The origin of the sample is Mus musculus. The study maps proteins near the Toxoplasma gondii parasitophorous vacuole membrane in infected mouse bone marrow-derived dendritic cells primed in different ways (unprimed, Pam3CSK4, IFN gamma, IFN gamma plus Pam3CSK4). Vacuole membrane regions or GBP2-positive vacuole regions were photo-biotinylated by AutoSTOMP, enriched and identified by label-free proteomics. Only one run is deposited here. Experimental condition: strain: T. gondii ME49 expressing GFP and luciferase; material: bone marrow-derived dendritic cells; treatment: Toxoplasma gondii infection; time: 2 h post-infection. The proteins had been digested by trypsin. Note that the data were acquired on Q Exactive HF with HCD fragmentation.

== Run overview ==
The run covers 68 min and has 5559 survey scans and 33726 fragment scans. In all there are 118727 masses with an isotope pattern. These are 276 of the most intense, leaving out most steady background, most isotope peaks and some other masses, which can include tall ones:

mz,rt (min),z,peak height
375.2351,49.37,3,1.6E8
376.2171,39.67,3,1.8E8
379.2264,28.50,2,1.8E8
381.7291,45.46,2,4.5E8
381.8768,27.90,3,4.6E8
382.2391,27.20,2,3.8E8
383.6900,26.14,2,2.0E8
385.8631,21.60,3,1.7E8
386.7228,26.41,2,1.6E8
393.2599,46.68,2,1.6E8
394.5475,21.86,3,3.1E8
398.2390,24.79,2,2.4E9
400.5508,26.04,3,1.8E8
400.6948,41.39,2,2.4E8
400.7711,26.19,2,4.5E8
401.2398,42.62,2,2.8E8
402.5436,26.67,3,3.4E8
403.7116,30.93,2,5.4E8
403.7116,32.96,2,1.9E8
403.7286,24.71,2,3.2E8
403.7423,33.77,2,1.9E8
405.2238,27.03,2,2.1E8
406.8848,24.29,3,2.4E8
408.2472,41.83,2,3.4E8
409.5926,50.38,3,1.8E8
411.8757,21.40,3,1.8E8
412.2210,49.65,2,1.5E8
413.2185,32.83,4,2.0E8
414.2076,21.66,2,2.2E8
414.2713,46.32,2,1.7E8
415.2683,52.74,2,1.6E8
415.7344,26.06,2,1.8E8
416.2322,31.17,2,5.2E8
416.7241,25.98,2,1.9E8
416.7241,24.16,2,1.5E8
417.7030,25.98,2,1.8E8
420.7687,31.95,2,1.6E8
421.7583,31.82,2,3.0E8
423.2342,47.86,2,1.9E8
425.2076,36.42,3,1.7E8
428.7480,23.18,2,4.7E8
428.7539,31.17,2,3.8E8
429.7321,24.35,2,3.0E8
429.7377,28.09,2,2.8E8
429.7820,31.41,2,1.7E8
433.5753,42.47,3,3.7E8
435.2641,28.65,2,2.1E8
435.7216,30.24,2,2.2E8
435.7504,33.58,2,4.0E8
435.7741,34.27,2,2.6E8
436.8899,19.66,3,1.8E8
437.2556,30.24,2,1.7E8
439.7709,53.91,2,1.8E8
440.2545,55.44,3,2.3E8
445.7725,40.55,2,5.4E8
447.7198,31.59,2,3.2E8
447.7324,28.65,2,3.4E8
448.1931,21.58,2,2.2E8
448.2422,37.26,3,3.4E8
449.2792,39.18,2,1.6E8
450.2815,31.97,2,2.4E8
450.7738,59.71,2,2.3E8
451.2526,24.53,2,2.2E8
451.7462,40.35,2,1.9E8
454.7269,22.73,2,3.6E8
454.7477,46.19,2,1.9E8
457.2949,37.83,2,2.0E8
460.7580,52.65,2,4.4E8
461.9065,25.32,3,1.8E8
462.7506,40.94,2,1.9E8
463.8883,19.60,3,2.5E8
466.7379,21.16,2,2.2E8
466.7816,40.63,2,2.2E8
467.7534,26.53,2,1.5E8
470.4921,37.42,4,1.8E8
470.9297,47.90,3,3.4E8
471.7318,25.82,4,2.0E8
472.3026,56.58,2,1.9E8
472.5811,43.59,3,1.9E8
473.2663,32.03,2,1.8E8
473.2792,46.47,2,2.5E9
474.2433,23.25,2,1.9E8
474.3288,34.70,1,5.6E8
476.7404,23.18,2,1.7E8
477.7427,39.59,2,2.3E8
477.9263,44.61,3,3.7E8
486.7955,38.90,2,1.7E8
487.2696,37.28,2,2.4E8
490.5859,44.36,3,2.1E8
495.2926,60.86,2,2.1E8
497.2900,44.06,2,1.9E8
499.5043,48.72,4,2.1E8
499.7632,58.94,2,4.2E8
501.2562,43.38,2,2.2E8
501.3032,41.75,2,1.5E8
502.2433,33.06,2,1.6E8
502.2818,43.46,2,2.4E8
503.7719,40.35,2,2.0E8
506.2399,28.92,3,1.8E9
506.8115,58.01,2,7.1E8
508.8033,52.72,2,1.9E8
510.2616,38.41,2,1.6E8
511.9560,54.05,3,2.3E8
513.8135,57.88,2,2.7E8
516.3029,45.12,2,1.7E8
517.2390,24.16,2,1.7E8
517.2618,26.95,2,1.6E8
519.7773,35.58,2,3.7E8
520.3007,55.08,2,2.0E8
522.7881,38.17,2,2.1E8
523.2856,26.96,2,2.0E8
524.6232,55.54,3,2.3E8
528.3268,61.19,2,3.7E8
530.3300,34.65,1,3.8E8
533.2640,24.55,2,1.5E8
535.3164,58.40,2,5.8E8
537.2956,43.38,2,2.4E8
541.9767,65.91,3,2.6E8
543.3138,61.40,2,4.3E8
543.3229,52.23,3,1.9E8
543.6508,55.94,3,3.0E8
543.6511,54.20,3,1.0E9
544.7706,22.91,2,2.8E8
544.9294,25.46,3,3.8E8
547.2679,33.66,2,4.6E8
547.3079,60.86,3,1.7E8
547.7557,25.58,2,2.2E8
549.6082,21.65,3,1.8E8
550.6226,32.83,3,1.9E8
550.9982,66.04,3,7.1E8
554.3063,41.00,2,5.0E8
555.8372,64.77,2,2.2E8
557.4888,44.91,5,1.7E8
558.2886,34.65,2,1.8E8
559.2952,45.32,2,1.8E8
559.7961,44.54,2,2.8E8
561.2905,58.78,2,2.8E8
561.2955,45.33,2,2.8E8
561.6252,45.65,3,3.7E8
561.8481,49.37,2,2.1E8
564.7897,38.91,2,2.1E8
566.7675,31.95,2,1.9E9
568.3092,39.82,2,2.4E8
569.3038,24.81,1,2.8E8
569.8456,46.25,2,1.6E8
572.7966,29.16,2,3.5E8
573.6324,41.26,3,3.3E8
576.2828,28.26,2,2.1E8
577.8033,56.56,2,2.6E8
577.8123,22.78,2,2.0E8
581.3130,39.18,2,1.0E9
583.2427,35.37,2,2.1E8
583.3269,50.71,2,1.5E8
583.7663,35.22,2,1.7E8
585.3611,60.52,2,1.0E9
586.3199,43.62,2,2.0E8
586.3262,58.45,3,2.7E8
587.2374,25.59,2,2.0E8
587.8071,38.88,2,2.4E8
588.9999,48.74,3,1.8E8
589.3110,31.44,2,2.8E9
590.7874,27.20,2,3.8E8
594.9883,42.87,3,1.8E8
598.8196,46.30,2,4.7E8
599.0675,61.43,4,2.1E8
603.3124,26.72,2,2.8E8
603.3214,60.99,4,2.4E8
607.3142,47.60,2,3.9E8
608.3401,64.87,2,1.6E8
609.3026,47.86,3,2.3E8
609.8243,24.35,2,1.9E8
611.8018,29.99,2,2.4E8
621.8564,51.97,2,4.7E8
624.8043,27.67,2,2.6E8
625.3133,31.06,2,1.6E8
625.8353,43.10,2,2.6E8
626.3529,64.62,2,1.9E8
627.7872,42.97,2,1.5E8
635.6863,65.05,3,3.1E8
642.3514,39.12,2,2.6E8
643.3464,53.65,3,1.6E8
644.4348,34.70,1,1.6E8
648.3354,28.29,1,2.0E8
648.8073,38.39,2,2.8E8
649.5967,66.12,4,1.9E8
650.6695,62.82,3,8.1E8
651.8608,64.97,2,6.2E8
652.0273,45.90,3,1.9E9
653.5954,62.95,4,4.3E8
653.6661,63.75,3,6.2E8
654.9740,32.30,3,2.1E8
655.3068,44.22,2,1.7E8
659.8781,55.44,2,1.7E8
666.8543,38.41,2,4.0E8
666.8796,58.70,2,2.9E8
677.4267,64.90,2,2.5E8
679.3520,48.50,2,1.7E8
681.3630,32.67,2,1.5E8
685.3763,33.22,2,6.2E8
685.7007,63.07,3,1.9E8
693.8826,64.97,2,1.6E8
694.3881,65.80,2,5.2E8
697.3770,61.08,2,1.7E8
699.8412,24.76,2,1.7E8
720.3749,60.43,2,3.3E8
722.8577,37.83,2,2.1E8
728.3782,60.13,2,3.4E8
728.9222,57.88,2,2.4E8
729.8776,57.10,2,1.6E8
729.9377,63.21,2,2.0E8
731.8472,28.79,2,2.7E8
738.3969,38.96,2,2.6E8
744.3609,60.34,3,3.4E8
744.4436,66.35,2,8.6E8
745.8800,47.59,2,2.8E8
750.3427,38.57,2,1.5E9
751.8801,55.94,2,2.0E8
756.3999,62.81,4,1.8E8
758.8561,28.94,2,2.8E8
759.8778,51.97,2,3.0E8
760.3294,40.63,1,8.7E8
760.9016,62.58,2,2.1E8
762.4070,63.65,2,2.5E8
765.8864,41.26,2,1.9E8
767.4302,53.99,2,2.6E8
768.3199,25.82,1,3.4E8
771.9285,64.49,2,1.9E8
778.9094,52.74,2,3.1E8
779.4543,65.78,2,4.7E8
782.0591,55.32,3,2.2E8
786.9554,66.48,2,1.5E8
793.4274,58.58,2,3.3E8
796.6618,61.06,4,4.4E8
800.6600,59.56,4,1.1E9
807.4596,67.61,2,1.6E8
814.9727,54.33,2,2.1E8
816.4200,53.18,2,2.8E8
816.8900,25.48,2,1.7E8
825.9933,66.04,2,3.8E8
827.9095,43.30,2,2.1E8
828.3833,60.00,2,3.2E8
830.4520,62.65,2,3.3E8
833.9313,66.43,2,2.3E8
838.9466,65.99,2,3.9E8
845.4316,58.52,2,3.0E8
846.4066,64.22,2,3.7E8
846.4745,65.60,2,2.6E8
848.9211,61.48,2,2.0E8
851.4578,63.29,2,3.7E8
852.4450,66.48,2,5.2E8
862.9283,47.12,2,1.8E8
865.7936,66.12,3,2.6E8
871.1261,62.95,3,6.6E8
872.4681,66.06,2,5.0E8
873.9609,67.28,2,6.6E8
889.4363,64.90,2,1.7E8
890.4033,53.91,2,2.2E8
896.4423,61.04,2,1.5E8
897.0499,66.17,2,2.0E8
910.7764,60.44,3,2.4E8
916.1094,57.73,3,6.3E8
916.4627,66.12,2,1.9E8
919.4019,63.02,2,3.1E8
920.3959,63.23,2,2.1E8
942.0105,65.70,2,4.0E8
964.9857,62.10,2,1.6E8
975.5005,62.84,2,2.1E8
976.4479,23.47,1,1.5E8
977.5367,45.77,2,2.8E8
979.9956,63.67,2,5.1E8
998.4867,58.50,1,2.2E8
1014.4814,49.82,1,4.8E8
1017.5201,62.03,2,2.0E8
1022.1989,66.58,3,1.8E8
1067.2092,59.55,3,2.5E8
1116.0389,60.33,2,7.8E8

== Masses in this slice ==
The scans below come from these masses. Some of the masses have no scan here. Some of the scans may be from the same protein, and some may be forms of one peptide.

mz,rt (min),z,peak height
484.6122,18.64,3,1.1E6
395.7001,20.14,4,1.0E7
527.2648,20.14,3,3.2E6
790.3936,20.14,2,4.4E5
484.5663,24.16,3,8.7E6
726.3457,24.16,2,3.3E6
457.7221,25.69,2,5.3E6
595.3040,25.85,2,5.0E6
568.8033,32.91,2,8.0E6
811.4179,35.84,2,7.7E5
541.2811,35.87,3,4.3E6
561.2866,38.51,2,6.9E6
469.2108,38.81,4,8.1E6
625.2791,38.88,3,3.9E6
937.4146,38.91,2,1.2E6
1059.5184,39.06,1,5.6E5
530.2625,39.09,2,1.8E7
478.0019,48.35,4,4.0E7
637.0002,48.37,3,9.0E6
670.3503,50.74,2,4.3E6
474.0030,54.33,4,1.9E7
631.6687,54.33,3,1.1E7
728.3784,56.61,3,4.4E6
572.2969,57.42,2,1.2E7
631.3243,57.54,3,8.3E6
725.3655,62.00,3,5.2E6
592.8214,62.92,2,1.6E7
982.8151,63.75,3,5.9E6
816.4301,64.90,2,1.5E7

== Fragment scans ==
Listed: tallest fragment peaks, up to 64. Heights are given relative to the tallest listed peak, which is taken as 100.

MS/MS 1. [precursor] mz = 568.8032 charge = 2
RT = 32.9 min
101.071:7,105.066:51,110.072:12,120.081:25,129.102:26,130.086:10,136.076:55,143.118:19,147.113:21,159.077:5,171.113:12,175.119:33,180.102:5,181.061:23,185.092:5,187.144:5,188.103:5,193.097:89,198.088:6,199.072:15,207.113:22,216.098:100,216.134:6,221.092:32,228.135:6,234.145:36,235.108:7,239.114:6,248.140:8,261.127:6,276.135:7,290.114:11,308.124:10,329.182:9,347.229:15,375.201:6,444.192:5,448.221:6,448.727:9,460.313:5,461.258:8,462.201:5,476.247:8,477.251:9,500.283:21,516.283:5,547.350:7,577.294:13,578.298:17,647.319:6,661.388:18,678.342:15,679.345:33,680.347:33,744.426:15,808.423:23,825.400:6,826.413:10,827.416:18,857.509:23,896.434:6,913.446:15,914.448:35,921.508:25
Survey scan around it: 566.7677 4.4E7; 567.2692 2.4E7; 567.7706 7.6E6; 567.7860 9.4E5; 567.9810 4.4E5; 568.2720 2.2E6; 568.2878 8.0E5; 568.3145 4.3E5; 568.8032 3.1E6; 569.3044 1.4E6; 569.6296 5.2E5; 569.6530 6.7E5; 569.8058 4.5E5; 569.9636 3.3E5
Proposed peptide: SQIM[Oxidation]NSLLSK
Assignment confidence: 0.99
Source protein: Interferon-induced very large GTPase 1 (Gvin1, Q80SU7)
Fragment ions: 101.071 -> imm. Q, 129.102 -> y1-H2O, 130.086 -> y1-NH3, 147.113 -> y1, 188.103 -> a2, 198.088 -> b2-H2O, 199.072 -> b2-NH3, 216.098 -> b2, 216.134 -> y2-H2O, 234.145 -> y2, 329.182 -> b3, 347.229 -> y3, 460.313 -> y4, 461.258 -> y8²⁺, 462.201 -> internal IM[Oxidation]NS, 516.283 -> y9-H2O²⁺, 547.350 -> y5, 661.388 -> y6, 744.426 -> y7-CH4SO, 808.423 -> y7, 857.509 -> y8-CH4SO, 921.508 -> y8

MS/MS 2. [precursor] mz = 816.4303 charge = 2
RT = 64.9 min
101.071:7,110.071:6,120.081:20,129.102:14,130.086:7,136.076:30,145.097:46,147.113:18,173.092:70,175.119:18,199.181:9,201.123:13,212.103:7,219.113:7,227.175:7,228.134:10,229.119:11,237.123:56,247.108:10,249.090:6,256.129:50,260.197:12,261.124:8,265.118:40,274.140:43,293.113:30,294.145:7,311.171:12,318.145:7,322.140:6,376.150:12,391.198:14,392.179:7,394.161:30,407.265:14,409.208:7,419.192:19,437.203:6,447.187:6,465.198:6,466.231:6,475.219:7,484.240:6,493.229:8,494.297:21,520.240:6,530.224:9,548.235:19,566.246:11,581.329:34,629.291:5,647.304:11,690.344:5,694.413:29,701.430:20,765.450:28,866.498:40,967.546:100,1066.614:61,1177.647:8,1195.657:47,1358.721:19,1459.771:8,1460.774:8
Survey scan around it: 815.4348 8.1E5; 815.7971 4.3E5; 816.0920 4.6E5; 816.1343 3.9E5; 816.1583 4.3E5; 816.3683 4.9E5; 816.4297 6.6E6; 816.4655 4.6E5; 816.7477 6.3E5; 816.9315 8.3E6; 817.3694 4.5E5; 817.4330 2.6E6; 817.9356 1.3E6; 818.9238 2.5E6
Proposed peptide: TATYEVTTALSSFLK
Assignment confidence: 0.99
Source protein: Interferon-induced very large GTPase 1 (Gvin1, Q80SU7)
Fragment ions: 120.081 -> imm. F, 129.102 -> y1-H2O, 130.086 -> y1-NH3, 136.076 -> imm. Y, 145.097 -> a2, 147.113 -> y1, 173.092 -> b2, 201.123 -> internal VT, 229.119 -> internal EV, 237.123 -> internal TY-CO, 247.108 -> internal TY-H2O, 256.129 -> b3-H2O, 260.197 -> y2, 265.118 -> internal TY, 274.140 -> b3, 293.113 -> internal YE, 322.140 -> internal SSF, 376.150 -> internal TYE-H2O, 392.179 -> internal YEV, 394.161 -> internal TYE, 407.265 -> y3, 409.208 -> a4, 419.192 -> b4-H2O, 437.203 -> b4, 465.198 -> internal ATYE, 493.229 -> internal TYEV, 494.297 -> y4, 548.235 -> b5-H2O, 566.246 -> b5, 581.329 -> y5, 647.304 -> b6-H2O, 694.413 -> y6, 765.450 -> y7, 866.498 -> y8, 967.546 -> y9, 1066.614 -> y10, 1177.647 -> y11-H2O, 1195.657 -> y11, 1358.721 -> y12, 1459.771 -> y13, 1460.774 -> y13 13C

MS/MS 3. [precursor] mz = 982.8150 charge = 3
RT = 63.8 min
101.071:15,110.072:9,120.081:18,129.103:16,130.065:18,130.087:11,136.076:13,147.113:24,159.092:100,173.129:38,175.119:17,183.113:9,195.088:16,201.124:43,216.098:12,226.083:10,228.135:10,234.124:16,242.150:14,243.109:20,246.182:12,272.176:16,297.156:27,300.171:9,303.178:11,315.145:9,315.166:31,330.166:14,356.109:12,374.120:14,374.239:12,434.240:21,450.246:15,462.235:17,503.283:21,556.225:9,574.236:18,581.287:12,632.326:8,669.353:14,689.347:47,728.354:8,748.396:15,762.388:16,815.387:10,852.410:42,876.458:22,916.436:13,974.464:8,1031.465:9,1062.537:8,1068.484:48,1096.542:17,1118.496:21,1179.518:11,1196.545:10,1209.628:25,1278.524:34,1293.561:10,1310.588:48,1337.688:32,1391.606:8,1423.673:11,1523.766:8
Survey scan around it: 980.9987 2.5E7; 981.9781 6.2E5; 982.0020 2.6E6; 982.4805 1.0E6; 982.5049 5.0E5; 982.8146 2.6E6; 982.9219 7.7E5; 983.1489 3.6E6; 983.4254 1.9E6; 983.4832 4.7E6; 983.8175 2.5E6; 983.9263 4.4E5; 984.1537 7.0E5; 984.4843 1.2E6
Proposed peptide: VTNFPEAHSIIQWINQSEYGEEQVK
Assignment confidence: 0.99
Source protein: Interferon-induced very large GTPase 1 (Gvin1, Q80SU7)
Fragment ions: 101.071 -> imm. Q, 110.072 -> imm. H, 120.081 -> imm. F, 129.103 -> y1-H2O, 130.087 -> y1-NH3, 136.076 -> imm. Y, 147.113 -> y1, 159.092 -> imm. W, 173.129 -> a2, 183.113 -> b2-H2O, 201.124 -> b2, 216.098 -> internal TN, 228.135 -> internal IN, 242.150 -> internal IQ, 243.109 -> internal NQ, 246.182 -> y2, 272.176 -> internal WI-CO, 297.156 -> b3-H2O, 300.171 -> internal WI, 315.145 -> internal QW, 315.166 -> b3, 374.239 -> y3, 434.240 -> a4, 462.235 -> b4, 503.283 -> y4, 632.326 -> y5, 669.353 -> b12²⁺, 689.347 -> y6, 762.388 -> b13²⁺, 852.410 -> y7, 1068.484 -> y9, 1096.542 -> b10, 1179.518 -> y10-NH3, 1196.545 -> y10, 1209.628 -> b11, 1293.561 -> y11-NH3, 1310.588 -> y11, 1337.688 -> b12, 1423.673 -> y12, 1523.766 -> b13

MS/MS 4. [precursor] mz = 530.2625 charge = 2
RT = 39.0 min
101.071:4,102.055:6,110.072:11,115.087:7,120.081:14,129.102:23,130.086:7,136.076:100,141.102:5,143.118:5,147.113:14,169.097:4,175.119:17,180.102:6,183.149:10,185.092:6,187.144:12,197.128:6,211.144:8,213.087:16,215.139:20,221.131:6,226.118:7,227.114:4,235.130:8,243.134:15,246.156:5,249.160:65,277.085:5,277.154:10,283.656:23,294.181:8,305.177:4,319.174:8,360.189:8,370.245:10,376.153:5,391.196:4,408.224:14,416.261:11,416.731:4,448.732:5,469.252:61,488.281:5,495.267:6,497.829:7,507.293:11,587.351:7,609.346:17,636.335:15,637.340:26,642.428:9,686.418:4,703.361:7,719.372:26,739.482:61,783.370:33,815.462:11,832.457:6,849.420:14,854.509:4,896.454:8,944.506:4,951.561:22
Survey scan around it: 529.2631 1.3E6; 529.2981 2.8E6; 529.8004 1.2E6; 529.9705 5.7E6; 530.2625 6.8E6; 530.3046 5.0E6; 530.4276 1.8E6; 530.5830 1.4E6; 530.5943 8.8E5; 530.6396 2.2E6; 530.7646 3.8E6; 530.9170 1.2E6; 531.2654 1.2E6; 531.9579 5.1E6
Proposed peptide: YLM[Oxidation]EVNFK
Assignment confidence: 0.99
Source protein: Interferon-induced very large GTPase 1 (Gvin1, Q80SU7)
Fragment ions: 102.055 -> imm. E, 120.081 -> imm. F, 129.102 -> y1-H2O, 130.086 -> y1-NH3, 136.076 -> imm. Y, 147.113 -> y1, 249.160 -> a2, 277.154 -> b2, 294.181 -> y2, 360.189 -> b3-CH4SO, 376.153 -> internal M[Oxidation]EV, 391.196 -> y3-NH3, 408.224 -> y3, 416.731 -> y7-CH4SO²⁺, 448.732 -> y7²⁺, 507.293 -> y4, 636.335 -> y5, 719.372 -> y6-CH4SO, 783.370 -> y6, 832.457 -> y7-CH4SO, 896.454 -> y7

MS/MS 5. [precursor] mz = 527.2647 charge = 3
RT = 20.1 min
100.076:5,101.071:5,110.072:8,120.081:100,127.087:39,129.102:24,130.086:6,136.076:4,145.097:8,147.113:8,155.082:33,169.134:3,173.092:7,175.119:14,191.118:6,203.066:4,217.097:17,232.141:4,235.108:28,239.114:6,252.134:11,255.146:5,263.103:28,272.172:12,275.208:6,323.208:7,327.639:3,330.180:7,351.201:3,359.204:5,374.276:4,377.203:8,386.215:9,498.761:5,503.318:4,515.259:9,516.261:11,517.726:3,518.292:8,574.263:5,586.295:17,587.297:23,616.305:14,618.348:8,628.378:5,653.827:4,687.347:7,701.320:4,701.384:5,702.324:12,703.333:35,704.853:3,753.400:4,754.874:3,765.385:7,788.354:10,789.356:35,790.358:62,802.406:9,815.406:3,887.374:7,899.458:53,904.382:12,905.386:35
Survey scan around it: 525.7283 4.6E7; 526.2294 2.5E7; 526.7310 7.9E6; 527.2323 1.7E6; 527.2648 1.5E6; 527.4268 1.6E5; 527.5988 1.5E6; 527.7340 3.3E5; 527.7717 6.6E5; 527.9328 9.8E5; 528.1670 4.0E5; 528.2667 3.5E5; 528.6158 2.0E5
Proposed peptide: ATTHYLQM[Oxidation]DEVKK
Assignment confidence: 0.90
Source protein: Interferon-induced very large GTPase 1 (Gvin1, Q80SU7)
Fragment ions: 101.071 -> imm. Q, 110.072 -> imm. H, 129.102 -> y1-H2O, 130.086 -> y1-NH3, 136.076 -> imm. Y, 145.097 -> a2, 147.113 -> y1, 155.082 -> b2-H2O, 173.092 -> b2, 275.208 -> y2, 374.276 -> y3, 503.318 -> y4, 574.263 -> b5, 618.348 -> y5, 653.827 -> y10²⁺, 687.347 -> b6, 701.384 -> y6-CH4SO, 754.874 -> y12²⁺, 765.385 -> y6, 815.406 -> b7
Probably mixed in: FDSDAENPR [z=2] - 175.119 -> y1, 263.103 -> b2, 272.172 -> y2, 386.215 -> y3, 515.259 -> y4, 586.295 -> y5, 701.320 -> y6, 788.354 -> y7

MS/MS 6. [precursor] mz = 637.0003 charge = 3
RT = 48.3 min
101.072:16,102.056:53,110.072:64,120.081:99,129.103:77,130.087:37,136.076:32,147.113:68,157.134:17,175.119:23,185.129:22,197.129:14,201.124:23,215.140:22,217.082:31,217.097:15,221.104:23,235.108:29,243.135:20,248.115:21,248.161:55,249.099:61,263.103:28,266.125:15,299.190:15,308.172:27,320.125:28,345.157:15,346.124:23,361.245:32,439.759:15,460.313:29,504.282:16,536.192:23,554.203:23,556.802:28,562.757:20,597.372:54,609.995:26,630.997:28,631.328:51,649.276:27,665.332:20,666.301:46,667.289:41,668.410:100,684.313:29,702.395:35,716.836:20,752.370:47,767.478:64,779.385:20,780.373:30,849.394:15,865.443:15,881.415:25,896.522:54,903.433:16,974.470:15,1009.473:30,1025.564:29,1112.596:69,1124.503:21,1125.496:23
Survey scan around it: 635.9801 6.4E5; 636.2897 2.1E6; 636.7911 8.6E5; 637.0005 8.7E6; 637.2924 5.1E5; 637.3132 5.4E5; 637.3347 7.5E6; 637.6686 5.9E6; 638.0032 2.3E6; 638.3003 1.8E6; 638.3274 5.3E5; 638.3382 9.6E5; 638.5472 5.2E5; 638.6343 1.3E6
Proposed peptide: QHM[Oxidation]GTLLSEEVAHVLTK
Assignment confidence: 0.99
Source protein: Interferon-induced very large GTPase 1 (Gvin1, Q80SU7)
Fragment ions: 101.072 -> a1, 102.056 -> imm. E, 110.072 -> imm. H, 129.103 -> y1-H2O, 130.087 -> y1-NH3, 147.113 -> y1, 197.129 -> internal TL-H2O, 201.124 -> internal LS, 215.140 -> internal TL, 217.082 -> internal SE, 248.115 -> b2-H2O, 248.161 -> y2, 249.099 -> b2-NH3, 266.125 -> b2, 299.190 -> y5²⁺, 308.172 -> internal VAH, 346.124 -> internal SEE, 361.245 -> y3, 439.759 -> y8-H2O²⁺, 460.313 -> y4, 504.282 -> y9-H2O²⁺, 554.203 -> b5-NH3, 556.802 -> y10²⁺, 562.757 -> b10-H2O²⁺, 597.372 -> y5, 630.997 -> parent-H2O³⁺, 631.328 -> parent-NH3³⁺, 666.301 -> b6-H2O, 667.289 -> b6-NH3, 668.410 -> y6, 684.313 -> b6, 716.836 -> b13-NH3²⁺, 767.478 -> y7, 779.385 -> b7-H2O, 780.373 -> b7-NH3, 896.522 -> y8, 1025.564 -> y9, 1112.596 -> y10, 1124.503 -> b10-H2O, 1125.496 -> b10-NH3
Probably mixed in: FDGAEGSWFQK [z=2] - 263.103 -> b2, 320.125 -> b3, 752.370 -> y6, 881.415 -> y7, 1009.473 -> y9

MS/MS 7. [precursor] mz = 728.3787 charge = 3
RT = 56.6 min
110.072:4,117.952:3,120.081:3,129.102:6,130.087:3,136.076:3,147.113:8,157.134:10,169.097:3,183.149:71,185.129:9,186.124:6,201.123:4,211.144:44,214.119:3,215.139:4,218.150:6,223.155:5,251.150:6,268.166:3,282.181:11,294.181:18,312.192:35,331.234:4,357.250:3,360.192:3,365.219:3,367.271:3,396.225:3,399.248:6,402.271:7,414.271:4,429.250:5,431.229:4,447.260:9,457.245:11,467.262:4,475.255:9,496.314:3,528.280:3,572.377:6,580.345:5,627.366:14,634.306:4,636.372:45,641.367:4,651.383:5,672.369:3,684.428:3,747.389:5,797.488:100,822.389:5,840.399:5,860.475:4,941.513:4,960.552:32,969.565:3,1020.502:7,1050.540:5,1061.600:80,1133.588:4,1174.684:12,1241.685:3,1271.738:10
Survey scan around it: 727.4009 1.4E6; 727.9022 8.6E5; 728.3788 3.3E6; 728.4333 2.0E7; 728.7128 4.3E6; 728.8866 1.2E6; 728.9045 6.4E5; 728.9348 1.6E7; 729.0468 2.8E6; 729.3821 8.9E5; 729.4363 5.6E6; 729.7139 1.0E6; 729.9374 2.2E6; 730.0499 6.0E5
Proposed peptide: HLWQSSTPLIC[Carbamidomethyl]LIDDKEK
Assignment confidence: 0.90
Source protein: Interferon-induced very large GTPase 1 (Gvin1, Q80SU7)
Fragment ions: 110.072 -> imm. H, 129.102 -> y1-H2O, 130.087 -> y1-NH3, 147.113 -> y1, 223.155 -> a2, 251.150 -> b2, 634.306 -> y5, 672.369 -> y11²⁺, 747.389 -> y6, 822.389 -> b7-H2O, 840.399 -> b7, 860.475 -> y7, 1020.502 -> y8, 1050.540 -> b9, 1133.588 -> y9
Probably mixed in: LAPITYPQGLALAK [z=2] - 185.129 -> b2, 218.150 -> y2, 282.181 -> b3, 331.234 -> y3, 402.271 -> y4, 496.314 -> b5, 572.377 -> y6, 797.488 -> y8, 941.513 -> b9, 960.552 -> y9, 1061.600 -> y10, 1174.684 -> y11, 1271.738 -> y12

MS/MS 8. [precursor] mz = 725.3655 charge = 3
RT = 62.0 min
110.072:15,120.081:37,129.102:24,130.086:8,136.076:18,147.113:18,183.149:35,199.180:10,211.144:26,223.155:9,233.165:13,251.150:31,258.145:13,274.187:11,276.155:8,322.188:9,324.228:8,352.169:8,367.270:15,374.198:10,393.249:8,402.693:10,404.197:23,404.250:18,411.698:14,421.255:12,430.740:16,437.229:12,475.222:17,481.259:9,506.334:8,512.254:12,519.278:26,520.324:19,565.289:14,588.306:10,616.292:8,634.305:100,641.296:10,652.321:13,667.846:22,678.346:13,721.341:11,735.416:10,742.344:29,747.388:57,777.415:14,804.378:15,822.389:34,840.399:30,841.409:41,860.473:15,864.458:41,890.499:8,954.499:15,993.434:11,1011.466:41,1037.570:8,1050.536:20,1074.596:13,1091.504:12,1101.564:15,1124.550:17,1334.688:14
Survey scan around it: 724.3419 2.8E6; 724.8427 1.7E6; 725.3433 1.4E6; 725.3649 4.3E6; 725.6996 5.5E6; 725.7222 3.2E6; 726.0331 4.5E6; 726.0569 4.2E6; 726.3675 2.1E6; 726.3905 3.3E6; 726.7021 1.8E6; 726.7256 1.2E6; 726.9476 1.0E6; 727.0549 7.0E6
Compared with scan 7, this peptide measures about 9.04 Da lighter. The peaks in common include scan 7's b2, b7, b9, y1, y5, y6 and y7. Moved by the same mass, divided by the ion's charge: that scan's y8 to 1011.466, y9 to 1124.550, y11²⁺ to 667.846.
Proposed peptide: HLWQSSTPLIC[Trioxidation]LIDDKEK
Assignment confidence: 0.90
Source protein: Interferon-induced very large GTPase 1 (Gvin1, Q80SU7)
Fragment ions: 110.072 -> imm. H, 129.102 -> y1-H2O, 130.086 -> y1-NH3, 147.113 -> y1, 183.149 -> internal PL-CO, 211.144 -> internal PL, 223.155 -> a2, 251.150 -> b2, 258.145 -> y2-H2O, 276.155 -> y2, 324.228 -> internal PLI, 374.198 -> y6²⁺, 404.250 -> y3, 411.698 -> b7-H2O²⁺, 430.740 -> y7²⁺, 437.229 -> b3, 475.222 -> internal PLIC[Trioxidation], 519.278 -> y4, 565.289 -> b4, 588.306 -> internal PLIC[Trioxidation]L, 616.292 -> y5-H2O, 634.305 -> y5, 652.321 -> b5, 667.846 -> y11²⁺, 721.341 -> b6-H2O, 747.388 -> y6, 822.389 -> b7-H2O, 840.399 -> b7, 860.473 -> y7, 1011.466 -> y8, 1050.536 -> b9, 1124.550 -> y9, 1334.688 -> y11

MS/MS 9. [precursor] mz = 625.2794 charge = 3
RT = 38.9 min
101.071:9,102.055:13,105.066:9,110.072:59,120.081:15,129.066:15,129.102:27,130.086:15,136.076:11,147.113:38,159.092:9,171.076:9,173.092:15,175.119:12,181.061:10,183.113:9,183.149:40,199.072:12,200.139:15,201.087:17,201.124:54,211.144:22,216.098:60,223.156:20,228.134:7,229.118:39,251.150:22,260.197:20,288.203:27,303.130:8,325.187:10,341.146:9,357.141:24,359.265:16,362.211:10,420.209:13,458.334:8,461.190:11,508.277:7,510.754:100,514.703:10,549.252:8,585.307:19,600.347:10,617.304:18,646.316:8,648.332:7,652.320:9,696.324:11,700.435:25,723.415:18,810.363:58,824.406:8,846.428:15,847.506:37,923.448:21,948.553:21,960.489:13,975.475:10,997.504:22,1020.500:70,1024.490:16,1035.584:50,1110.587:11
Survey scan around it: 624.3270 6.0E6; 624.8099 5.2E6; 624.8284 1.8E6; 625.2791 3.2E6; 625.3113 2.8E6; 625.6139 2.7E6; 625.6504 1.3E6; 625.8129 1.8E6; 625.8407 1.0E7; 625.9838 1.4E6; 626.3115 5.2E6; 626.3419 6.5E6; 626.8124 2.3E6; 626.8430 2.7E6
Proposed peptide: HGEHHDWESLENDLR
Assignment confidence: 0.90
Source protein: Interferon-induced very large GTPase 1 (Gvin1, Q80SU7)
Fragment ions: 102.055 -> imm. E, 110.072 -> imm. H, 159.092 -> imm. W, 175.119 -> y1, 288.203 -> y2, 357.141 -> b6²⁺, 461.190 -> b4, 514.703 -> b8²⁺, 646.316 -> y5, 846.428 -> y7, 975.475 -> y8
Probably mixed in: TNSTFNQVVLK [z=2] - 147.113 -> y1, 216.098 -> b2, 260.197 -> y2, 303.130 -> b3, 359.265 -> y3, 458.334 -> y4, 700.435 -> y6, 847.506 -> y7, 948.553 -> y8, 1035.584 -> y9

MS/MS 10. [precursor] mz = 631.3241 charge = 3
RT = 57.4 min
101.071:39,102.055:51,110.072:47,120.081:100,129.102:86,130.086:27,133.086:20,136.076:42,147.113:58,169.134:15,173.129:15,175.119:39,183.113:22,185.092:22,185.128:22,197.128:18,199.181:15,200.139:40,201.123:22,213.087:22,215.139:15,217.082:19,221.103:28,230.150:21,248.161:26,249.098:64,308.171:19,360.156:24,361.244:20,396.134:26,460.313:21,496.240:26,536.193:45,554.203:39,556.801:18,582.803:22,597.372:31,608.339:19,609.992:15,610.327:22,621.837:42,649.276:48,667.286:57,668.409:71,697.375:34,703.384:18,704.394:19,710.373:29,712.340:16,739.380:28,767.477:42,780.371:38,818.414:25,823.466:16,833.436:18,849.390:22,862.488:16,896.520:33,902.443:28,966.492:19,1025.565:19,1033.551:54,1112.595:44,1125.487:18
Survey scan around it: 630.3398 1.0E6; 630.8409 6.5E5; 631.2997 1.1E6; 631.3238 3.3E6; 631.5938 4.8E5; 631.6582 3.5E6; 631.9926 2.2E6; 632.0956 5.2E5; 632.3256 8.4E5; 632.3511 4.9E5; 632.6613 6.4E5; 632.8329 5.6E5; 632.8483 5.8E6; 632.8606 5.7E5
Against scan 6, this peptide measures about 17.03 Da lighter. Shared peaks include that scan's y4, y5, y6, y7, y8, y9, y10 and y10²⁺. Shifted by that mass: scan 6's b2 to 249.098, b6 to 667.286.
Proposed peptide: [Gln->pyro-Glu]-QHM[Oxidation]GTLLSEEVAHVLTK
Assignment confidence: 0.99
Source protein: Interferon-induced very large GTPase 1 (Gvin1, Q80SU7)
Fragment ions: 101.071 -> imm. Q, 102.055 -> imm. E, 110.072 -> imm. H, 129.102 -> y1-H2O, 130.086 -> y1-NH3, 147.113 -> y1, 173.129 -> internal LS-CO, 183.113 -> internal LS-H2O, 197.128 -> internal TL-H2O, 201.123 -> internal LS, 215.139 -> internal TL, 217.082 -> internal SE, 221.103 -> a2, 230.150 -> y2-H2O, 248.161 -> y2, 249.098 -> b2, 308.171 -> internal VAH, 361.244 -> y3, 396.134 -> b3, 460.313 -> y4, 536.193 -> b5-H2O, 554.203 -> b5, 556.801 -> y10²⁺, 597.372 -> y5, 609.992 -> parent-CH4SO³⁺, 610.327 -> parent-CH4SO³⁺ 13C, 649.276 -> b6-H2O, 667.286 -> b6, 668.409 -> y6, 767.477 -> y7, 780.371 -> b7, 849.390 -> b8-H2O, 896.520 -> y8, 1025.565 -> y9, 1112.595 -> y10, 1125.487 -> b10

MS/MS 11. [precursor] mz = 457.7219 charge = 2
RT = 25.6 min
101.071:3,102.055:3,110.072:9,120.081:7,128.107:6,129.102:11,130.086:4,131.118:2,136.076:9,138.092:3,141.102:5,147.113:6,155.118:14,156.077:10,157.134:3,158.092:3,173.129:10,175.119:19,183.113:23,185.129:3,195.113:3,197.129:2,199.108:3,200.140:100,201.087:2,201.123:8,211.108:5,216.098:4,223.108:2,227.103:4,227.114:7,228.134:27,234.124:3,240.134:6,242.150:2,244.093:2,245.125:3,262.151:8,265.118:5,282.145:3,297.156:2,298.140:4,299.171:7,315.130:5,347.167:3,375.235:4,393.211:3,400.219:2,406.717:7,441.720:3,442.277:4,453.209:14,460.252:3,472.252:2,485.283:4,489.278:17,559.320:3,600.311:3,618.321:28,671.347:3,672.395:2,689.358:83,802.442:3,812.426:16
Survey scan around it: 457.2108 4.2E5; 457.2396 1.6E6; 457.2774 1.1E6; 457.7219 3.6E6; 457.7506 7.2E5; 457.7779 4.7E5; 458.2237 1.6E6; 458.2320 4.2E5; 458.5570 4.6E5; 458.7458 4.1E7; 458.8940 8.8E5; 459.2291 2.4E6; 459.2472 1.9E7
Proposed peptide: VTNFPEAH
Assignment confidence: 0.65
Source protein: Interferon-induced very large GTPase 1 (Gvin1, Q80SU7), if the peptide is right
Fragment ions: 102.055 -> imm. E, 110.072 -> imm. H, 120.081 -> imm. F, 156.077 -> y1, 173.129 -> a2, 183.113 -> b2-H2O, 201.123 -> b2, 227.114 -> y2, 297.156 -> b3-H2O, 298.140 -> b3-NH3, 453.209 -> y4

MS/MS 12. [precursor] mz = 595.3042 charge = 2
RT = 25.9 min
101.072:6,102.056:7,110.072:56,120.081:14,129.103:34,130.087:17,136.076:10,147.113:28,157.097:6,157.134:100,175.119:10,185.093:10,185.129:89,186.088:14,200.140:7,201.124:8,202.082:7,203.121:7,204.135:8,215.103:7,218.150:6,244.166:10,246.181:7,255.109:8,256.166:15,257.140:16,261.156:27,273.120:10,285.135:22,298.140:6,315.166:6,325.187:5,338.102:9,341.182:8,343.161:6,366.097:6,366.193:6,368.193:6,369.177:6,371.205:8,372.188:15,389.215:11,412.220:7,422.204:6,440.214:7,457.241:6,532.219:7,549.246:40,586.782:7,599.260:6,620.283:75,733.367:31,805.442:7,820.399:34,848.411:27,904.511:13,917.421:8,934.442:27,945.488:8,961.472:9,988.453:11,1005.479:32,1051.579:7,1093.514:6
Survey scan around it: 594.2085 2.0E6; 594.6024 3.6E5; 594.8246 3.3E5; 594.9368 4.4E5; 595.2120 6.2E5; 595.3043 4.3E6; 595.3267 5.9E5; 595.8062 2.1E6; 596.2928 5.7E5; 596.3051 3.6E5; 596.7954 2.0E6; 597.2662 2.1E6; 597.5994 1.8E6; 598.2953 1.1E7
Proposed peptide: QLQSLC[Trioxidation]HGKK
Assignment confidence: 0.35
Source protein: Interferon-induced very large GTPase 1 (Gvin1, Q80SU7), if the peptide is right
Fragment ions: 101.072 -> a1, 110.072 -> imm. H, 129.103 -> y1-H2O, 130.087 -> y1-NH3, 147.113 -> y1, 440.214 -> b4-NH3, 457.241 -> b4, 620.283 -> y5, 733.367 -> y6, 820.399 -> y7

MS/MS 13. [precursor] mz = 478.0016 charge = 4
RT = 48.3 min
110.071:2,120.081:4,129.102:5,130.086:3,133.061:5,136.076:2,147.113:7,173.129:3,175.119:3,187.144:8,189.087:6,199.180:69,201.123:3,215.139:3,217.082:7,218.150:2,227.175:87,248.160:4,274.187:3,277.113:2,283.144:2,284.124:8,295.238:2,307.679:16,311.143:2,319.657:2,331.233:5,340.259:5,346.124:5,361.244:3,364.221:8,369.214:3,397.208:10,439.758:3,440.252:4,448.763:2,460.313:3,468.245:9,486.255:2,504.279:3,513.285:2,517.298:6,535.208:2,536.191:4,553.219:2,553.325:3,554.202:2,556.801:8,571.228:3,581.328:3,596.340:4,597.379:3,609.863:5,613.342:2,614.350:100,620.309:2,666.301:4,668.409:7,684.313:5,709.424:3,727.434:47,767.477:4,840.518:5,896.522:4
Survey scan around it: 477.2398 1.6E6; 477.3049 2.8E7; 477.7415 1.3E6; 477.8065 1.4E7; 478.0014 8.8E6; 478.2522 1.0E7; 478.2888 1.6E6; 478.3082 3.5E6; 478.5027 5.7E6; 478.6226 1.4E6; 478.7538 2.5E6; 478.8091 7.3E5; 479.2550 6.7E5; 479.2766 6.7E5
Same neutral mass as scan 6, at another charge and at about the same time. The peaks in common include scan 6's y1, y2, y3, y4, y6, y7, y8 and y10²⁺.
Proposed peptide: QHM[Oxidation]GTLLSEEVAHVLTK
Assignment confidence: 0.90
Source protein: Interferon-induced very large GTPase 1 (Gvin1, Q80SU7)
Fragment ions: 110.071 -> imm. H, 129.102 -> y1-H2O, 130.086 -> y1-NH3, 147.113 -> y1, 248.160 -> y2, 277.113 -> b5-H2O²⁺, 361.244 -> y3, 439.758 -> y8-H2O²⁺, 440.252 -> y8-NH3²⁺, 448.763 -> y8²⁺, 460.313 -> y4, 504.279 -> y9-H2O²⁺, 513.285 -> y9²⁺, 553.219 -> b5-H2O, 554.202 -> b5-NH3, 556.801 -> y10²⁺, 571.228 -> b5, 613.342 -> y11²⁺, 666.301 -> b6-H2O, 668.409 -> y6, 684.313 -> b6, 767.477 -> y7, 896.522 -> y8

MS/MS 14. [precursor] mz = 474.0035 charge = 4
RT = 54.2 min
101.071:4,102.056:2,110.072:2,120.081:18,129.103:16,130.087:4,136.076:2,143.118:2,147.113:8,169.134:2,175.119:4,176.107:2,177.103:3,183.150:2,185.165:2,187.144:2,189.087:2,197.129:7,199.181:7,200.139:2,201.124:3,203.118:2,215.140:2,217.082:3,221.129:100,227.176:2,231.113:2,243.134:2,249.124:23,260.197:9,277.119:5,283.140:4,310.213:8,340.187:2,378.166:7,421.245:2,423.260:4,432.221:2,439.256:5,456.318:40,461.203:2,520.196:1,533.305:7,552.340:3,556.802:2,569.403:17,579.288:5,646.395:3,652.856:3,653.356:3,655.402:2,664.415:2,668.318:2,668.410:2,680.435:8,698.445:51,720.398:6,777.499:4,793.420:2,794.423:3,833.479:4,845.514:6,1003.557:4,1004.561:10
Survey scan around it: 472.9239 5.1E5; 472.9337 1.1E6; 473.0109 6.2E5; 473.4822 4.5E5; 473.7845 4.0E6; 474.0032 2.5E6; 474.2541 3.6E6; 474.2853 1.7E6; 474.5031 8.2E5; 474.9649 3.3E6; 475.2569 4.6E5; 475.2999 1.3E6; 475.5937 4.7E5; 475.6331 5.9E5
Against scan 13, the neutral mass is about 15.99 Da lighter. Recurring here: scan 13's y1, y6 and y10²⁺. Shifted by that mass: scan 13's b6 to 668.318.
Proposed peptide: QHMGTLLSEEVAHVLTK
Assignment confidence: 0.90
Source protein: Interferon-induced very large GTPase 1 (Gvin1, Q80SU7)
Fragment ions: 101.071 -> a1, 102.056 -> imm. E, 110.072 -> imm. H, 129.103 -> y1-H2O, 130.087 -> y1-NH3, 147.113 -> y1, 556.802 -> y10²⁺, 668.318 -> b6, 668.410 -> y6
Probably mixed in: TFEIPVIK [z=2] - 249.124 -> b2, 260.197 -> y2, 378.166 -> b3, 456.318 -> y4, 569.403 -> y5, 698.445 -> y6, 845.514 -> y7

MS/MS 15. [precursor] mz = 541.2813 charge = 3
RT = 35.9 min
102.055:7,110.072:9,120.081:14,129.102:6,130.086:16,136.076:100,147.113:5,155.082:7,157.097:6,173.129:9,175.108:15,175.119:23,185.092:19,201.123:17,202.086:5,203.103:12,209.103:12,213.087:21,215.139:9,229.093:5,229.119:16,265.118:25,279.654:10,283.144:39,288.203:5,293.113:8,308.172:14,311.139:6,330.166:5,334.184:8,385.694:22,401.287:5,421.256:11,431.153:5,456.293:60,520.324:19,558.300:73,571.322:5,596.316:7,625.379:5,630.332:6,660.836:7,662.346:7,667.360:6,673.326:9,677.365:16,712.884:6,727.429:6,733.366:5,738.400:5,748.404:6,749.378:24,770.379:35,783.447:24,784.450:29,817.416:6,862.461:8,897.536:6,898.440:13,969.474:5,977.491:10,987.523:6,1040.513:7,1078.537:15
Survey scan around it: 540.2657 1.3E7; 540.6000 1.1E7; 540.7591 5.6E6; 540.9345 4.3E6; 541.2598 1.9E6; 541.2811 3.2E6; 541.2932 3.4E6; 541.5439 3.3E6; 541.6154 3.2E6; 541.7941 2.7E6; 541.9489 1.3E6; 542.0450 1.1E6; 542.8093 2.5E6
Proposed peptide: TTVEITDISTEEKR
Assignment confidence: 0.99
Source protein: Interferon-induced very large GTPase 1 (Gvin1, Q80SU7)
Fragment ions: 102.055 -> imm. E, 175.108 -> a2, 175.119 -> y1, 185.092 -> b2-H2O, 203.103 -> b2, 596.316 -> y10²⁺, 660.836 -> y11²⁺, 662.346 -> y5, 749.378 -> y6, 862.461 -> y7, 977.491 -> y8, 1078.537 -> y9
Probably mixed in: AHVIVM[Oxidation]AATNRPNSIDPALR [z=4] - 209.103 -> b2, 288.203 -> y2, 308.172 -> b3, 421.256 -> b4, 456.293 -> y4, 520.324 -> b5, 571.322 -> y5, 667.360 -> b6, 738.400 -> b7

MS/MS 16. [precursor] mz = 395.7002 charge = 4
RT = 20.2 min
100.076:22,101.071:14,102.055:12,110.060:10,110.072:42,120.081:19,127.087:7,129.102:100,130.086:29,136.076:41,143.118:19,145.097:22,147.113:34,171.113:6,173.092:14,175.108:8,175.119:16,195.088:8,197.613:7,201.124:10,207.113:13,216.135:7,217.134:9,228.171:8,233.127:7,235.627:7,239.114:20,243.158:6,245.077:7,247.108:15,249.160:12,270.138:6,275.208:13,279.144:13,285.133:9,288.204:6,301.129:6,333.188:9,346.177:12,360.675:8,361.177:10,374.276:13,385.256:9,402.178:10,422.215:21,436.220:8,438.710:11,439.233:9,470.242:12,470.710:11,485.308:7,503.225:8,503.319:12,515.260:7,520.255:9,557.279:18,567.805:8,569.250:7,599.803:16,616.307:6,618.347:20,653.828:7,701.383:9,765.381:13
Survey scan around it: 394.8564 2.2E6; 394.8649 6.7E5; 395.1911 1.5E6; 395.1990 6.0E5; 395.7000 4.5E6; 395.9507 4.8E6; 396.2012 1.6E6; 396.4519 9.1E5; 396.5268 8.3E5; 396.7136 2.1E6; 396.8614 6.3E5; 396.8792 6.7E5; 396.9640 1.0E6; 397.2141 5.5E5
Same neutral mass as scan 5, at another charge and at about the same time. The peaks in common include scan 5's b2, y1, y2, y3, y4, y5, y6 and y10²⁺.
Proposed peptide: ATTHYLQM[Oxidation]DEVKK
Assignment confidence: 0.99
Source protein: Interferon-induced very large GTPase 1 (Gvin1, Q80SU7)
Fragment ions: 101.071 -> imm. Q, 102.055 -> imm. E, 110.072 -> imm. H, 129.102 -> y1-H2O, 130.086 -> y1-NH3, 136.076 -> imm. Y, 145.097 -> a2, 147.113 -> y1, 173.092 -> b2, 243.158 -> y4-H2O²⁺, 275.208 -> y2, 374.276 -> y3, 402.178 -> internal THY, 436.220 -> y10³⁺, 438.710 -> y7-NH3²⁺, 485.308 -> y4-H2O, 503.225 -> internal TTHY, 503.319 -> y4, 515.260 -> internal THYL, 618.347 -> y5, 653.828 -> y10²⁺, 701.383 -> y6-CH4SO, 765.381 -> y6

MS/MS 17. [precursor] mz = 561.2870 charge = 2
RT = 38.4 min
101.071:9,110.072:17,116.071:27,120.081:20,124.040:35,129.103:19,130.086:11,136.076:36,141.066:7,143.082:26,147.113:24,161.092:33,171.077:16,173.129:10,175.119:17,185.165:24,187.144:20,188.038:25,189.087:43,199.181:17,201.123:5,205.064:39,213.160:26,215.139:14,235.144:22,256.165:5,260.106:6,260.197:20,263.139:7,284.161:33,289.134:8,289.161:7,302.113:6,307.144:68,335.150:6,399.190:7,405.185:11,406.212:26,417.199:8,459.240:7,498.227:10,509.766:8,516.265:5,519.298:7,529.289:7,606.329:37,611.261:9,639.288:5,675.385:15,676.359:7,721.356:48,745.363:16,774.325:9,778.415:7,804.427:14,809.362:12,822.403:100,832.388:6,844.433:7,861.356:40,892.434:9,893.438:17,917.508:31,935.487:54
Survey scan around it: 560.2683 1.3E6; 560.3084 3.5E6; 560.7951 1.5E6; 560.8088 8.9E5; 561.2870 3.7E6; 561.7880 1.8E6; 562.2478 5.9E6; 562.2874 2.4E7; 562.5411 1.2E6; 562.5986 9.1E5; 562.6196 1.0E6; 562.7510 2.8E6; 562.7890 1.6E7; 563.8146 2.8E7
Proposed peptide: GM[Oxidation]IENGPFLK
Assignment confidence: 0.90
Source protein: Interferon-induced very large GTPase 1 (Gvin1, Q80SU7)
Fragment ions: 120.081 -> imm. F, 129.103 -> y1-H2O, 130.086 -> y1-NH3, 141.066 -> b2-CH4SO, 147.113 -> y1, 205.064 -> b2, 260.197 -> y2, 529.289 -> parent-CH4SO²⁺, 675.385 -> y6, 804.427 -> y7, 917.508 -> y8

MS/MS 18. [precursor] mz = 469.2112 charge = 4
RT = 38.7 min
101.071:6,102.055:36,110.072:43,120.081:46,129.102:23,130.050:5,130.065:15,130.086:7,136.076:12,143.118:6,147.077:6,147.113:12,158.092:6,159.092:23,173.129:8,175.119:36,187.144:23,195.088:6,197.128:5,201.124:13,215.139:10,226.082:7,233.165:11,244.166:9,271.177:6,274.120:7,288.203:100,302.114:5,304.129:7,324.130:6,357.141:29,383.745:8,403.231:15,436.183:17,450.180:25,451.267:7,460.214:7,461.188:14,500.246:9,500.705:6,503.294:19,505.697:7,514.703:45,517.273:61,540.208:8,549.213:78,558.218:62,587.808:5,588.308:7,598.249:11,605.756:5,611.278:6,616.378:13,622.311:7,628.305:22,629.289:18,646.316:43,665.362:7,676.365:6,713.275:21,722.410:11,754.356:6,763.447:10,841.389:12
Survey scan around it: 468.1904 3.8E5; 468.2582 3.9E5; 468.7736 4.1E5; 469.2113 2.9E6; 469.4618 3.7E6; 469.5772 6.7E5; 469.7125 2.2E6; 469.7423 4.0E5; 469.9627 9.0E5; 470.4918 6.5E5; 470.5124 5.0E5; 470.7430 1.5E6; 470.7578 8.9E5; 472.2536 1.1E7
The same neutral mass as scan 9, at another charge and at about the same time. Shared peaks include scan 9's b4, b6²⁺, b8²⁺, y1, y2 and y5.
Proposed peptide: HGEHHDWESLENDLR
Assignment confidence: 0.99
Source protein: Interferon-induced very large GTPase 1 (Gvin1, Q80SU7)
Fragment ions: 102.055 -> imm. E, 110.072 -> imm. H, 158.092 -> y1-NH3, 159.092 -> imm. W, 173.129 -> internal SL-CO, 175.119 -> y1, 195.088 -> b2, 201.124 -> internal SL, 271.177 -> y2-NH3, 274.120 -> internal DW-CO, 288.203 -> y2, 302.114 -> internal DW, 324.130 -> b3, 357.141 -> b6²⁺, 403.231 -> y3, 450.180 -> b7²⁺, 461.188 -> b4, 500.246 -> y4-NH3, 505.697 -> b8-H2O²⁺, 514.703 -> b8²⁺, 517.273 -> y4, 549.213 -> b9-H2O²⁺, 558.218 -> b9²⁺, 598.249 -> b5, 605.756 -> b10-H2O²⁺, 628.305 -> y5-H2O, 629.289 -> y5-NH3, 646.316 -> y5, 713.275 -> b6

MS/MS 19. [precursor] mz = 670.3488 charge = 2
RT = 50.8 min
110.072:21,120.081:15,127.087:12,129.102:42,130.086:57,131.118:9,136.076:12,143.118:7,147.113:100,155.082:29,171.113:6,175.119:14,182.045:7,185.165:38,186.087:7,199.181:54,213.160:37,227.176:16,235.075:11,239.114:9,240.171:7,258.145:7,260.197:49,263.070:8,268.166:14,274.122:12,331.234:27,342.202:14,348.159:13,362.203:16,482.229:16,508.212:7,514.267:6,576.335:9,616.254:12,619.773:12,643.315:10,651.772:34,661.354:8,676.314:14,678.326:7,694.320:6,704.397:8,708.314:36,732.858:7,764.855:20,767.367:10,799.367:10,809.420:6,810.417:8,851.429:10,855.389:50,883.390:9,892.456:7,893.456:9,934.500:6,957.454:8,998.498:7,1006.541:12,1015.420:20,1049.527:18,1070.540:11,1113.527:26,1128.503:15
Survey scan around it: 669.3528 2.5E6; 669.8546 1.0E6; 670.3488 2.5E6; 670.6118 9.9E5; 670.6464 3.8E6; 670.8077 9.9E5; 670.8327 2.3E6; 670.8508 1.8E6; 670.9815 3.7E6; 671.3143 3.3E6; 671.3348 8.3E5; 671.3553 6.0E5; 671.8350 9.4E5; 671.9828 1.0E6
Proposed peptide: LLDFM[Oxidation]QTLSQK
Assignment confidence: 0.99
Source protein: Interferon-induced very large GTPase 1 (Gvin1, Q80SU7)
Fragment ions: 120.081 -> imm. F, 129.102 -> y1-H2O, 130.086 -> y1-NH3, 147.113 -> y1, 199.181 -> a2, 227.176 -> b2, 258.145 -> y2-NH3, 342.202 -> b3, 362.203 -> y3, 576.335 -> y5, 704.397 -> y6, 851.429 -> y7, 934.500 -> y8-CH4SO, 998.498 -> y8, 1049.527 -> y9-CH4SO, 1113.527 -> y9
Probably mixed in: LVIC[Carbamidomethyl]PDEGFYK [z=2] - 213.160 -> b2, 514.267 -> y4, 855.389 -> y7, 1015.420 -> y8, 1128.503 -> y9

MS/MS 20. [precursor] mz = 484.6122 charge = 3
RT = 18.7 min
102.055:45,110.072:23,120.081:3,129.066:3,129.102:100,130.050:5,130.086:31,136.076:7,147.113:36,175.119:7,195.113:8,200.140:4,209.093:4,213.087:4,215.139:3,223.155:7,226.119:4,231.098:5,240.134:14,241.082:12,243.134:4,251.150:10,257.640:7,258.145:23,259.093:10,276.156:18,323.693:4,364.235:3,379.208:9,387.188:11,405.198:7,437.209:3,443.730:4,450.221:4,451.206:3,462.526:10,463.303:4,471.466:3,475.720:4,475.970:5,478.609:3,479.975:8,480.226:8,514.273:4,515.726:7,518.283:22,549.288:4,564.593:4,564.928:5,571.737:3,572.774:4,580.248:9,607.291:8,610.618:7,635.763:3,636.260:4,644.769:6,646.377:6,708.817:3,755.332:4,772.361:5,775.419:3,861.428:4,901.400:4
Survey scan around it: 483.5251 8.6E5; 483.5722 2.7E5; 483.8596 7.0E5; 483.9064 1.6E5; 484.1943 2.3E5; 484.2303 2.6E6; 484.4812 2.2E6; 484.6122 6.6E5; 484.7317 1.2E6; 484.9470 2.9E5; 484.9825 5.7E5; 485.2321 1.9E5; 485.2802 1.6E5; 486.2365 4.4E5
Proposed peptide: HLIVKDDENIKK
Assignment confidence: 0.90
Source protein: Interferon-induced very large GTPase 1 (Gvin1, Q80SU7)
Fragment ions: 102.055 -> imm. E, 110.072 -> imm. H, 129.102 -> y1-H2O, 130.086 -> y1-NH3, 147.113 -> y1, 223.155 -> a2, 251.150 -> b2, 364.235 -> b3, 463.303 -> b4, 478.609 -> parent-H2O³⁺, 861.428 -> y7

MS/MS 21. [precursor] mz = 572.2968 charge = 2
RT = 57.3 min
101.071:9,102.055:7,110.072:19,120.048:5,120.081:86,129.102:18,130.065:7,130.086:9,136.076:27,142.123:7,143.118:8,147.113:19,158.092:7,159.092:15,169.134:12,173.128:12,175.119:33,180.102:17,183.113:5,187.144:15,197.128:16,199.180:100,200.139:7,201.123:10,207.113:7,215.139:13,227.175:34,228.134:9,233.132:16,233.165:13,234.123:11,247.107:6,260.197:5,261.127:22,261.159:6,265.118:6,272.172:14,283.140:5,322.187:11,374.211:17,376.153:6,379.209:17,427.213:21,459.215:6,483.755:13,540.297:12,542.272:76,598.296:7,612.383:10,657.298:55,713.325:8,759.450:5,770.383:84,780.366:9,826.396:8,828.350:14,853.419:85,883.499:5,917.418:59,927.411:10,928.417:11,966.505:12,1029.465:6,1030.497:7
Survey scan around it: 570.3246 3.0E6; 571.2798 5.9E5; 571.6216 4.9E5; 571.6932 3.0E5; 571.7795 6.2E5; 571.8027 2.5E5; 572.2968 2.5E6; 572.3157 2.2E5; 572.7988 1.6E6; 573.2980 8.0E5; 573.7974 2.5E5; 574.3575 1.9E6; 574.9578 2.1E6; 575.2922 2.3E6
Proposed peptide: LLM[Oxidation]LDYGFR
Assignment confidence: 0.99
Source protein: Interferon-induced very large GTPase 1 (Gvin1, Q80SU7)
Fragment ions: 120.081 -> imm. F, 136.076 -> imm. Y, 158.092 -> y1-NH3, 175.119 -> y1, 199.180 -> a2, 227.175 -> b2, 233.132 -> internal LM[Oxidation]-CO, 261.127 -> internal LM[Oxidation], 322.187 -> y2, 374.211 -> b3, 376.153 -> internal M[Oxidation]LD, 379.209 -> y3, 427.213 -> y7-CH4SO²⁺, 459.215 -> y7²⁺, 540.297 -> parent-CH4SO²⁺, 542.272 -> y4, 657.298 -> y5, 770.383 -> y6, 853.419 -> y7-CH4SO, 917.418 -> y7, 966.505 -> y8-CH4SO, 1030.497 -> y8

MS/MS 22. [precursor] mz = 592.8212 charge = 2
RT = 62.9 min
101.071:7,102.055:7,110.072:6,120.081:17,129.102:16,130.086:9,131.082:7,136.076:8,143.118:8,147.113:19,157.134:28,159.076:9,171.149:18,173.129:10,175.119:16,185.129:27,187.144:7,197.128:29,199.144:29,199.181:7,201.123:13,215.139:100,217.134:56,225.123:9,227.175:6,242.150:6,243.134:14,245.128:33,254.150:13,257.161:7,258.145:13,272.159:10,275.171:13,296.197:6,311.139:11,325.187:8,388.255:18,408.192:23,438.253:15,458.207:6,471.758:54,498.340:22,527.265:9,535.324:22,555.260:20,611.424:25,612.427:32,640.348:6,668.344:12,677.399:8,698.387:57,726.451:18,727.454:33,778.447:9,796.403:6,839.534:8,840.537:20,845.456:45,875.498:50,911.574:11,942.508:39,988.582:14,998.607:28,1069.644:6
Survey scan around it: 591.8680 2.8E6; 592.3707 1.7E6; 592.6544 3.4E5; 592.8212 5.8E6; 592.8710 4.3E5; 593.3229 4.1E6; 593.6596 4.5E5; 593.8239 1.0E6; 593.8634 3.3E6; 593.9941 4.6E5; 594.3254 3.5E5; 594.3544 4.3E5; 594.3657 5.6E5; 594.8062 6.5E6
Proposed peptide: ELPFYFLQK
Assignment confidence: 0.99
Source protein: Interferon-induced very large GTPase 1 (Gvin1, Q80SU7)
Fragment ions: 101.071 -> imm. Q, 102.055 -> a1, 120.081 -> imm. F, 129.102 -> y1-H2O, 130.086 -> y1-NH3, 136.076 -> imm. Y, 147.113 -> y1, 215.139 -> a2, 225.123 -> b2-H2O, 243.134 -> b2, 257.161 -> y2-H2O, 258.145 -> y2-NH3, 275.171 -> y2, 388.255 -> y3, 408.192 -> internal PFY, 458.207 -> internal FYF, 471.758 -> y7²⁺, 535.324 -> y4, 555.260 -> internal PFYF, 668.344 -> internal PFYFL, 698.387 -> y5, 796.403 -> internal PFYFLQ, 845.456 -> y6, 942.508 -> y7
Probably mixed in: LASALDLPLLR [z=2] - 175.119 -> y1, 185.129 -> b2, 272.159 -> b3, 498.340 -> y4, 611.424 -> y5, 726.451 -> y6, 839.534 -> y7

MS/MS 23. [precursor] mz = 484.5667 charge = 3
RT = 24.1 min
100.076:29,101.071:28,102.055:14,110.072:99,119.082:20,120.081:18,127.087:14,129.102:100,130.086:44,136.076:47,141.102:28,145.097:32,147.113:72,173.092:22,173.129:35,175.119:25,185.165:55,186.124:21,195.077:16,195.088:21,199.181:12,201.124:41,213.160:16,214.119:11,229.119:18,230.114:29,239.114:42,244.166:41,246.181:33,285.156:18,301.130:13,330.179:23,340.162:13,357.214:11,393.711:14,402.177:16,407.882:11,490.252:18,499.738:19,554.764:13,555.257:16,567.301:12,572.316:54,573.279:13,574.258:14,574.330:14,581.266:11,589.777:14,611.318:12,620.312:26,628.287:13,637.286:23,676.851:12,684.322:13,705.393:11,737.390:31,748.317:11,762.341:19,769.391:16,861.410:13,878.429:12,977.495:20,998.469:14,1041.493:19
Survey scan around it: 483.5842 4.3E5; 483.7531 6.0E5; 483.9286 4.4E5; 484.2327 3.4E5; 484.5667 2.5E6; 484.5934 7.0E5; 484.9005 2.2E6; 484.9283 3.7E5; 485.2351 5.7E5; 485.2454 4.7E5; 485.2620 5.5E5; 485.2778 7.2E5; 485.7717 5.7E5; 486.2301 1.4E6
Against scan 16, this peptide measures about 128.09 Da lighter. Shared peaks include scan 16's b2 and y1. Shifted by that mass, divided by the ion's charge: scan 16's y3 to 246.181 (y2 here), y5 to 490.252 (y4 here), y6 to 637.286 (y5 here), y10²⁺ to 589.777 (y9²⁺ here).
Proposed peptide: ATTHYLQM[Oxidation]DEVK
Assignment confidence: 0.99
Source protein: Interferon-induced very large GTPase 1 (Gvin1, Q80SU7)
Fragment ions: 101.071 -> imm. Q, 102.055 -> imm. E, 110.072 -> imm. H, 129.102 -> y1-H2O, 130.086 -> y1-NH3, 136.076 -> imm. Y, 145.097 -> a2, 147.113 -> y1, 173.092 -> b2, 246.181 -> y2, 340.162 -> internal TTH, 357.214 -> y3-H2O, 402.177 -> internal THY, 490.252 -> y4, 574.258 -> b5, 581.266 -> y9-NH3²⁺, 589.777 -> y9²⁺, 637.286 -> y5, 748.317 -> y6-NH3, 861.410 -> y7-NH3, 878.429 -> y7, 977.495 -> y8-CH4SO, 1041.493 -> y8

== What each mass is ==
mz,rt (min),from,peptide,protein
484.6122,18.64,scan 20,HLIVKDDENIKK,Gvin1
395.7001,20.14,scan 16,ATTHYLQM[Oxidation]DEVKK,Gvin1
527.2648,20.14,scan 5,ATTHYLQM[Oxidation]DEVKK,Gvin1
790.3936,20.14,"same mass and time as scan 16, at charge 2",ATTHYLQM[Oxidation]DEVKK,Gvin1
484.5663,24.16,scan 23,ATTHYLQM[Oxidation]DEVK,Gvin1
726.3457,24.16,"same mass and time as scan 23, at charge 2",ATTHYLQM[Oxidation]DEVK,Gvin1
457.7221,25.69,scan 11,VTNFPEAH (uncertain),"Gvin1, if the peptide is right"
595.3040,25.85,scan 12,QLQSLC[Trioxidation]HGKK (only a guess),"Gvin1, if the peptide is right"
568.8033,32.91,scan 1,SQIM[Oxidation]NSLLSK,Gvin1
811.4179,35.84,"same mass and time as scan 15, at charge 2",TTVEITDISTEEKR,Gvin1
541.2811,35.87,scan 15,TTVEITDISTEEKR,Gvin1
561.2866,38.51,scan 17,GM[Oxidation]IENGPFLK,Gvin1
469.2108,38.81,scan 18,HGEHHDWESLENDLR,Gvin1
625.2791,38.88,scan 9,HGEHHDWESLENDLR,Gvin1
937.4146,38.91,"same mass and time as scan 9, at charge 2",HGEHHDWESLENDLR,Gvin1
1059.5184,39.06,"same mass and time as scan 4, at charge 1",YLM[Oxidation]EVNFK,Gvin1
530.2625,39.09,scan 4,YLM[Oxidation]EVNFK,Gvin1
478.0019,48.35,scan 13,QHM[Oxidation]GTLLSEEVAHVLTK,Gvin1
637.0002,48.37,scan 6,QHM[Oxidation]GTLLSEEVAHVLTK,Gvin1
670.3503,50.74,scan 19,LLDFM[Oxidation]QTLSQK,Gvin1
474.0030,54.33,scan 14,QHMGTLLSEEVAHVLTK,Gvin1
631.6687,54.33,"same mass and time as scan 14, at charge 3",QHMGTLLSEEVAHVLTK,Gvin1
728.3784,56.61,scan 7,HLWQSSTPLIC[Carbamidomethyl]LIDDKEK,Gvin1
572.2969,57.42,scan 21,LLM[Oxidation]LDYGFR,Gvin1
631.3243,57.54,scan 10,[Gln->pyro-Glu]-QHM[Oxidation]GTLLSEEVAHVLTK,Gvin1
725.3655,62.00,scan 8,HLWQSSTPLIC[Trioxidation]LIDDKEK,Gvin1
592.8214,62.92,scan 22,ELPFYFLQK,Gvin1
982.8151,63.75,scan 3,VTNFPEAHSIIQWINQSEYGEEQVK,Gvin1
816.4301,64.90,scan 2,TATYEVTTALSSFLK,Gvin1

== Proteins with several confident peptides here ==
- Scans 1, 2, 3, 4, 5, 6, 7, 8, 9, 10, 13, 14, 15, 16, 17, 18, 19, 20, 21, 22 and 23: 15 peptides of Interferon-induced very large GTPase 1 (Gvin1, Q80SU7). These scans cover residues 547-557, 611-635, 652-659, 672-686, 761-774, 782-813, 822-834, 858-867, 905-934, 1072-1081 and 1170-1187 of its 2427 residues. Scans 11 and 12 may belong here too.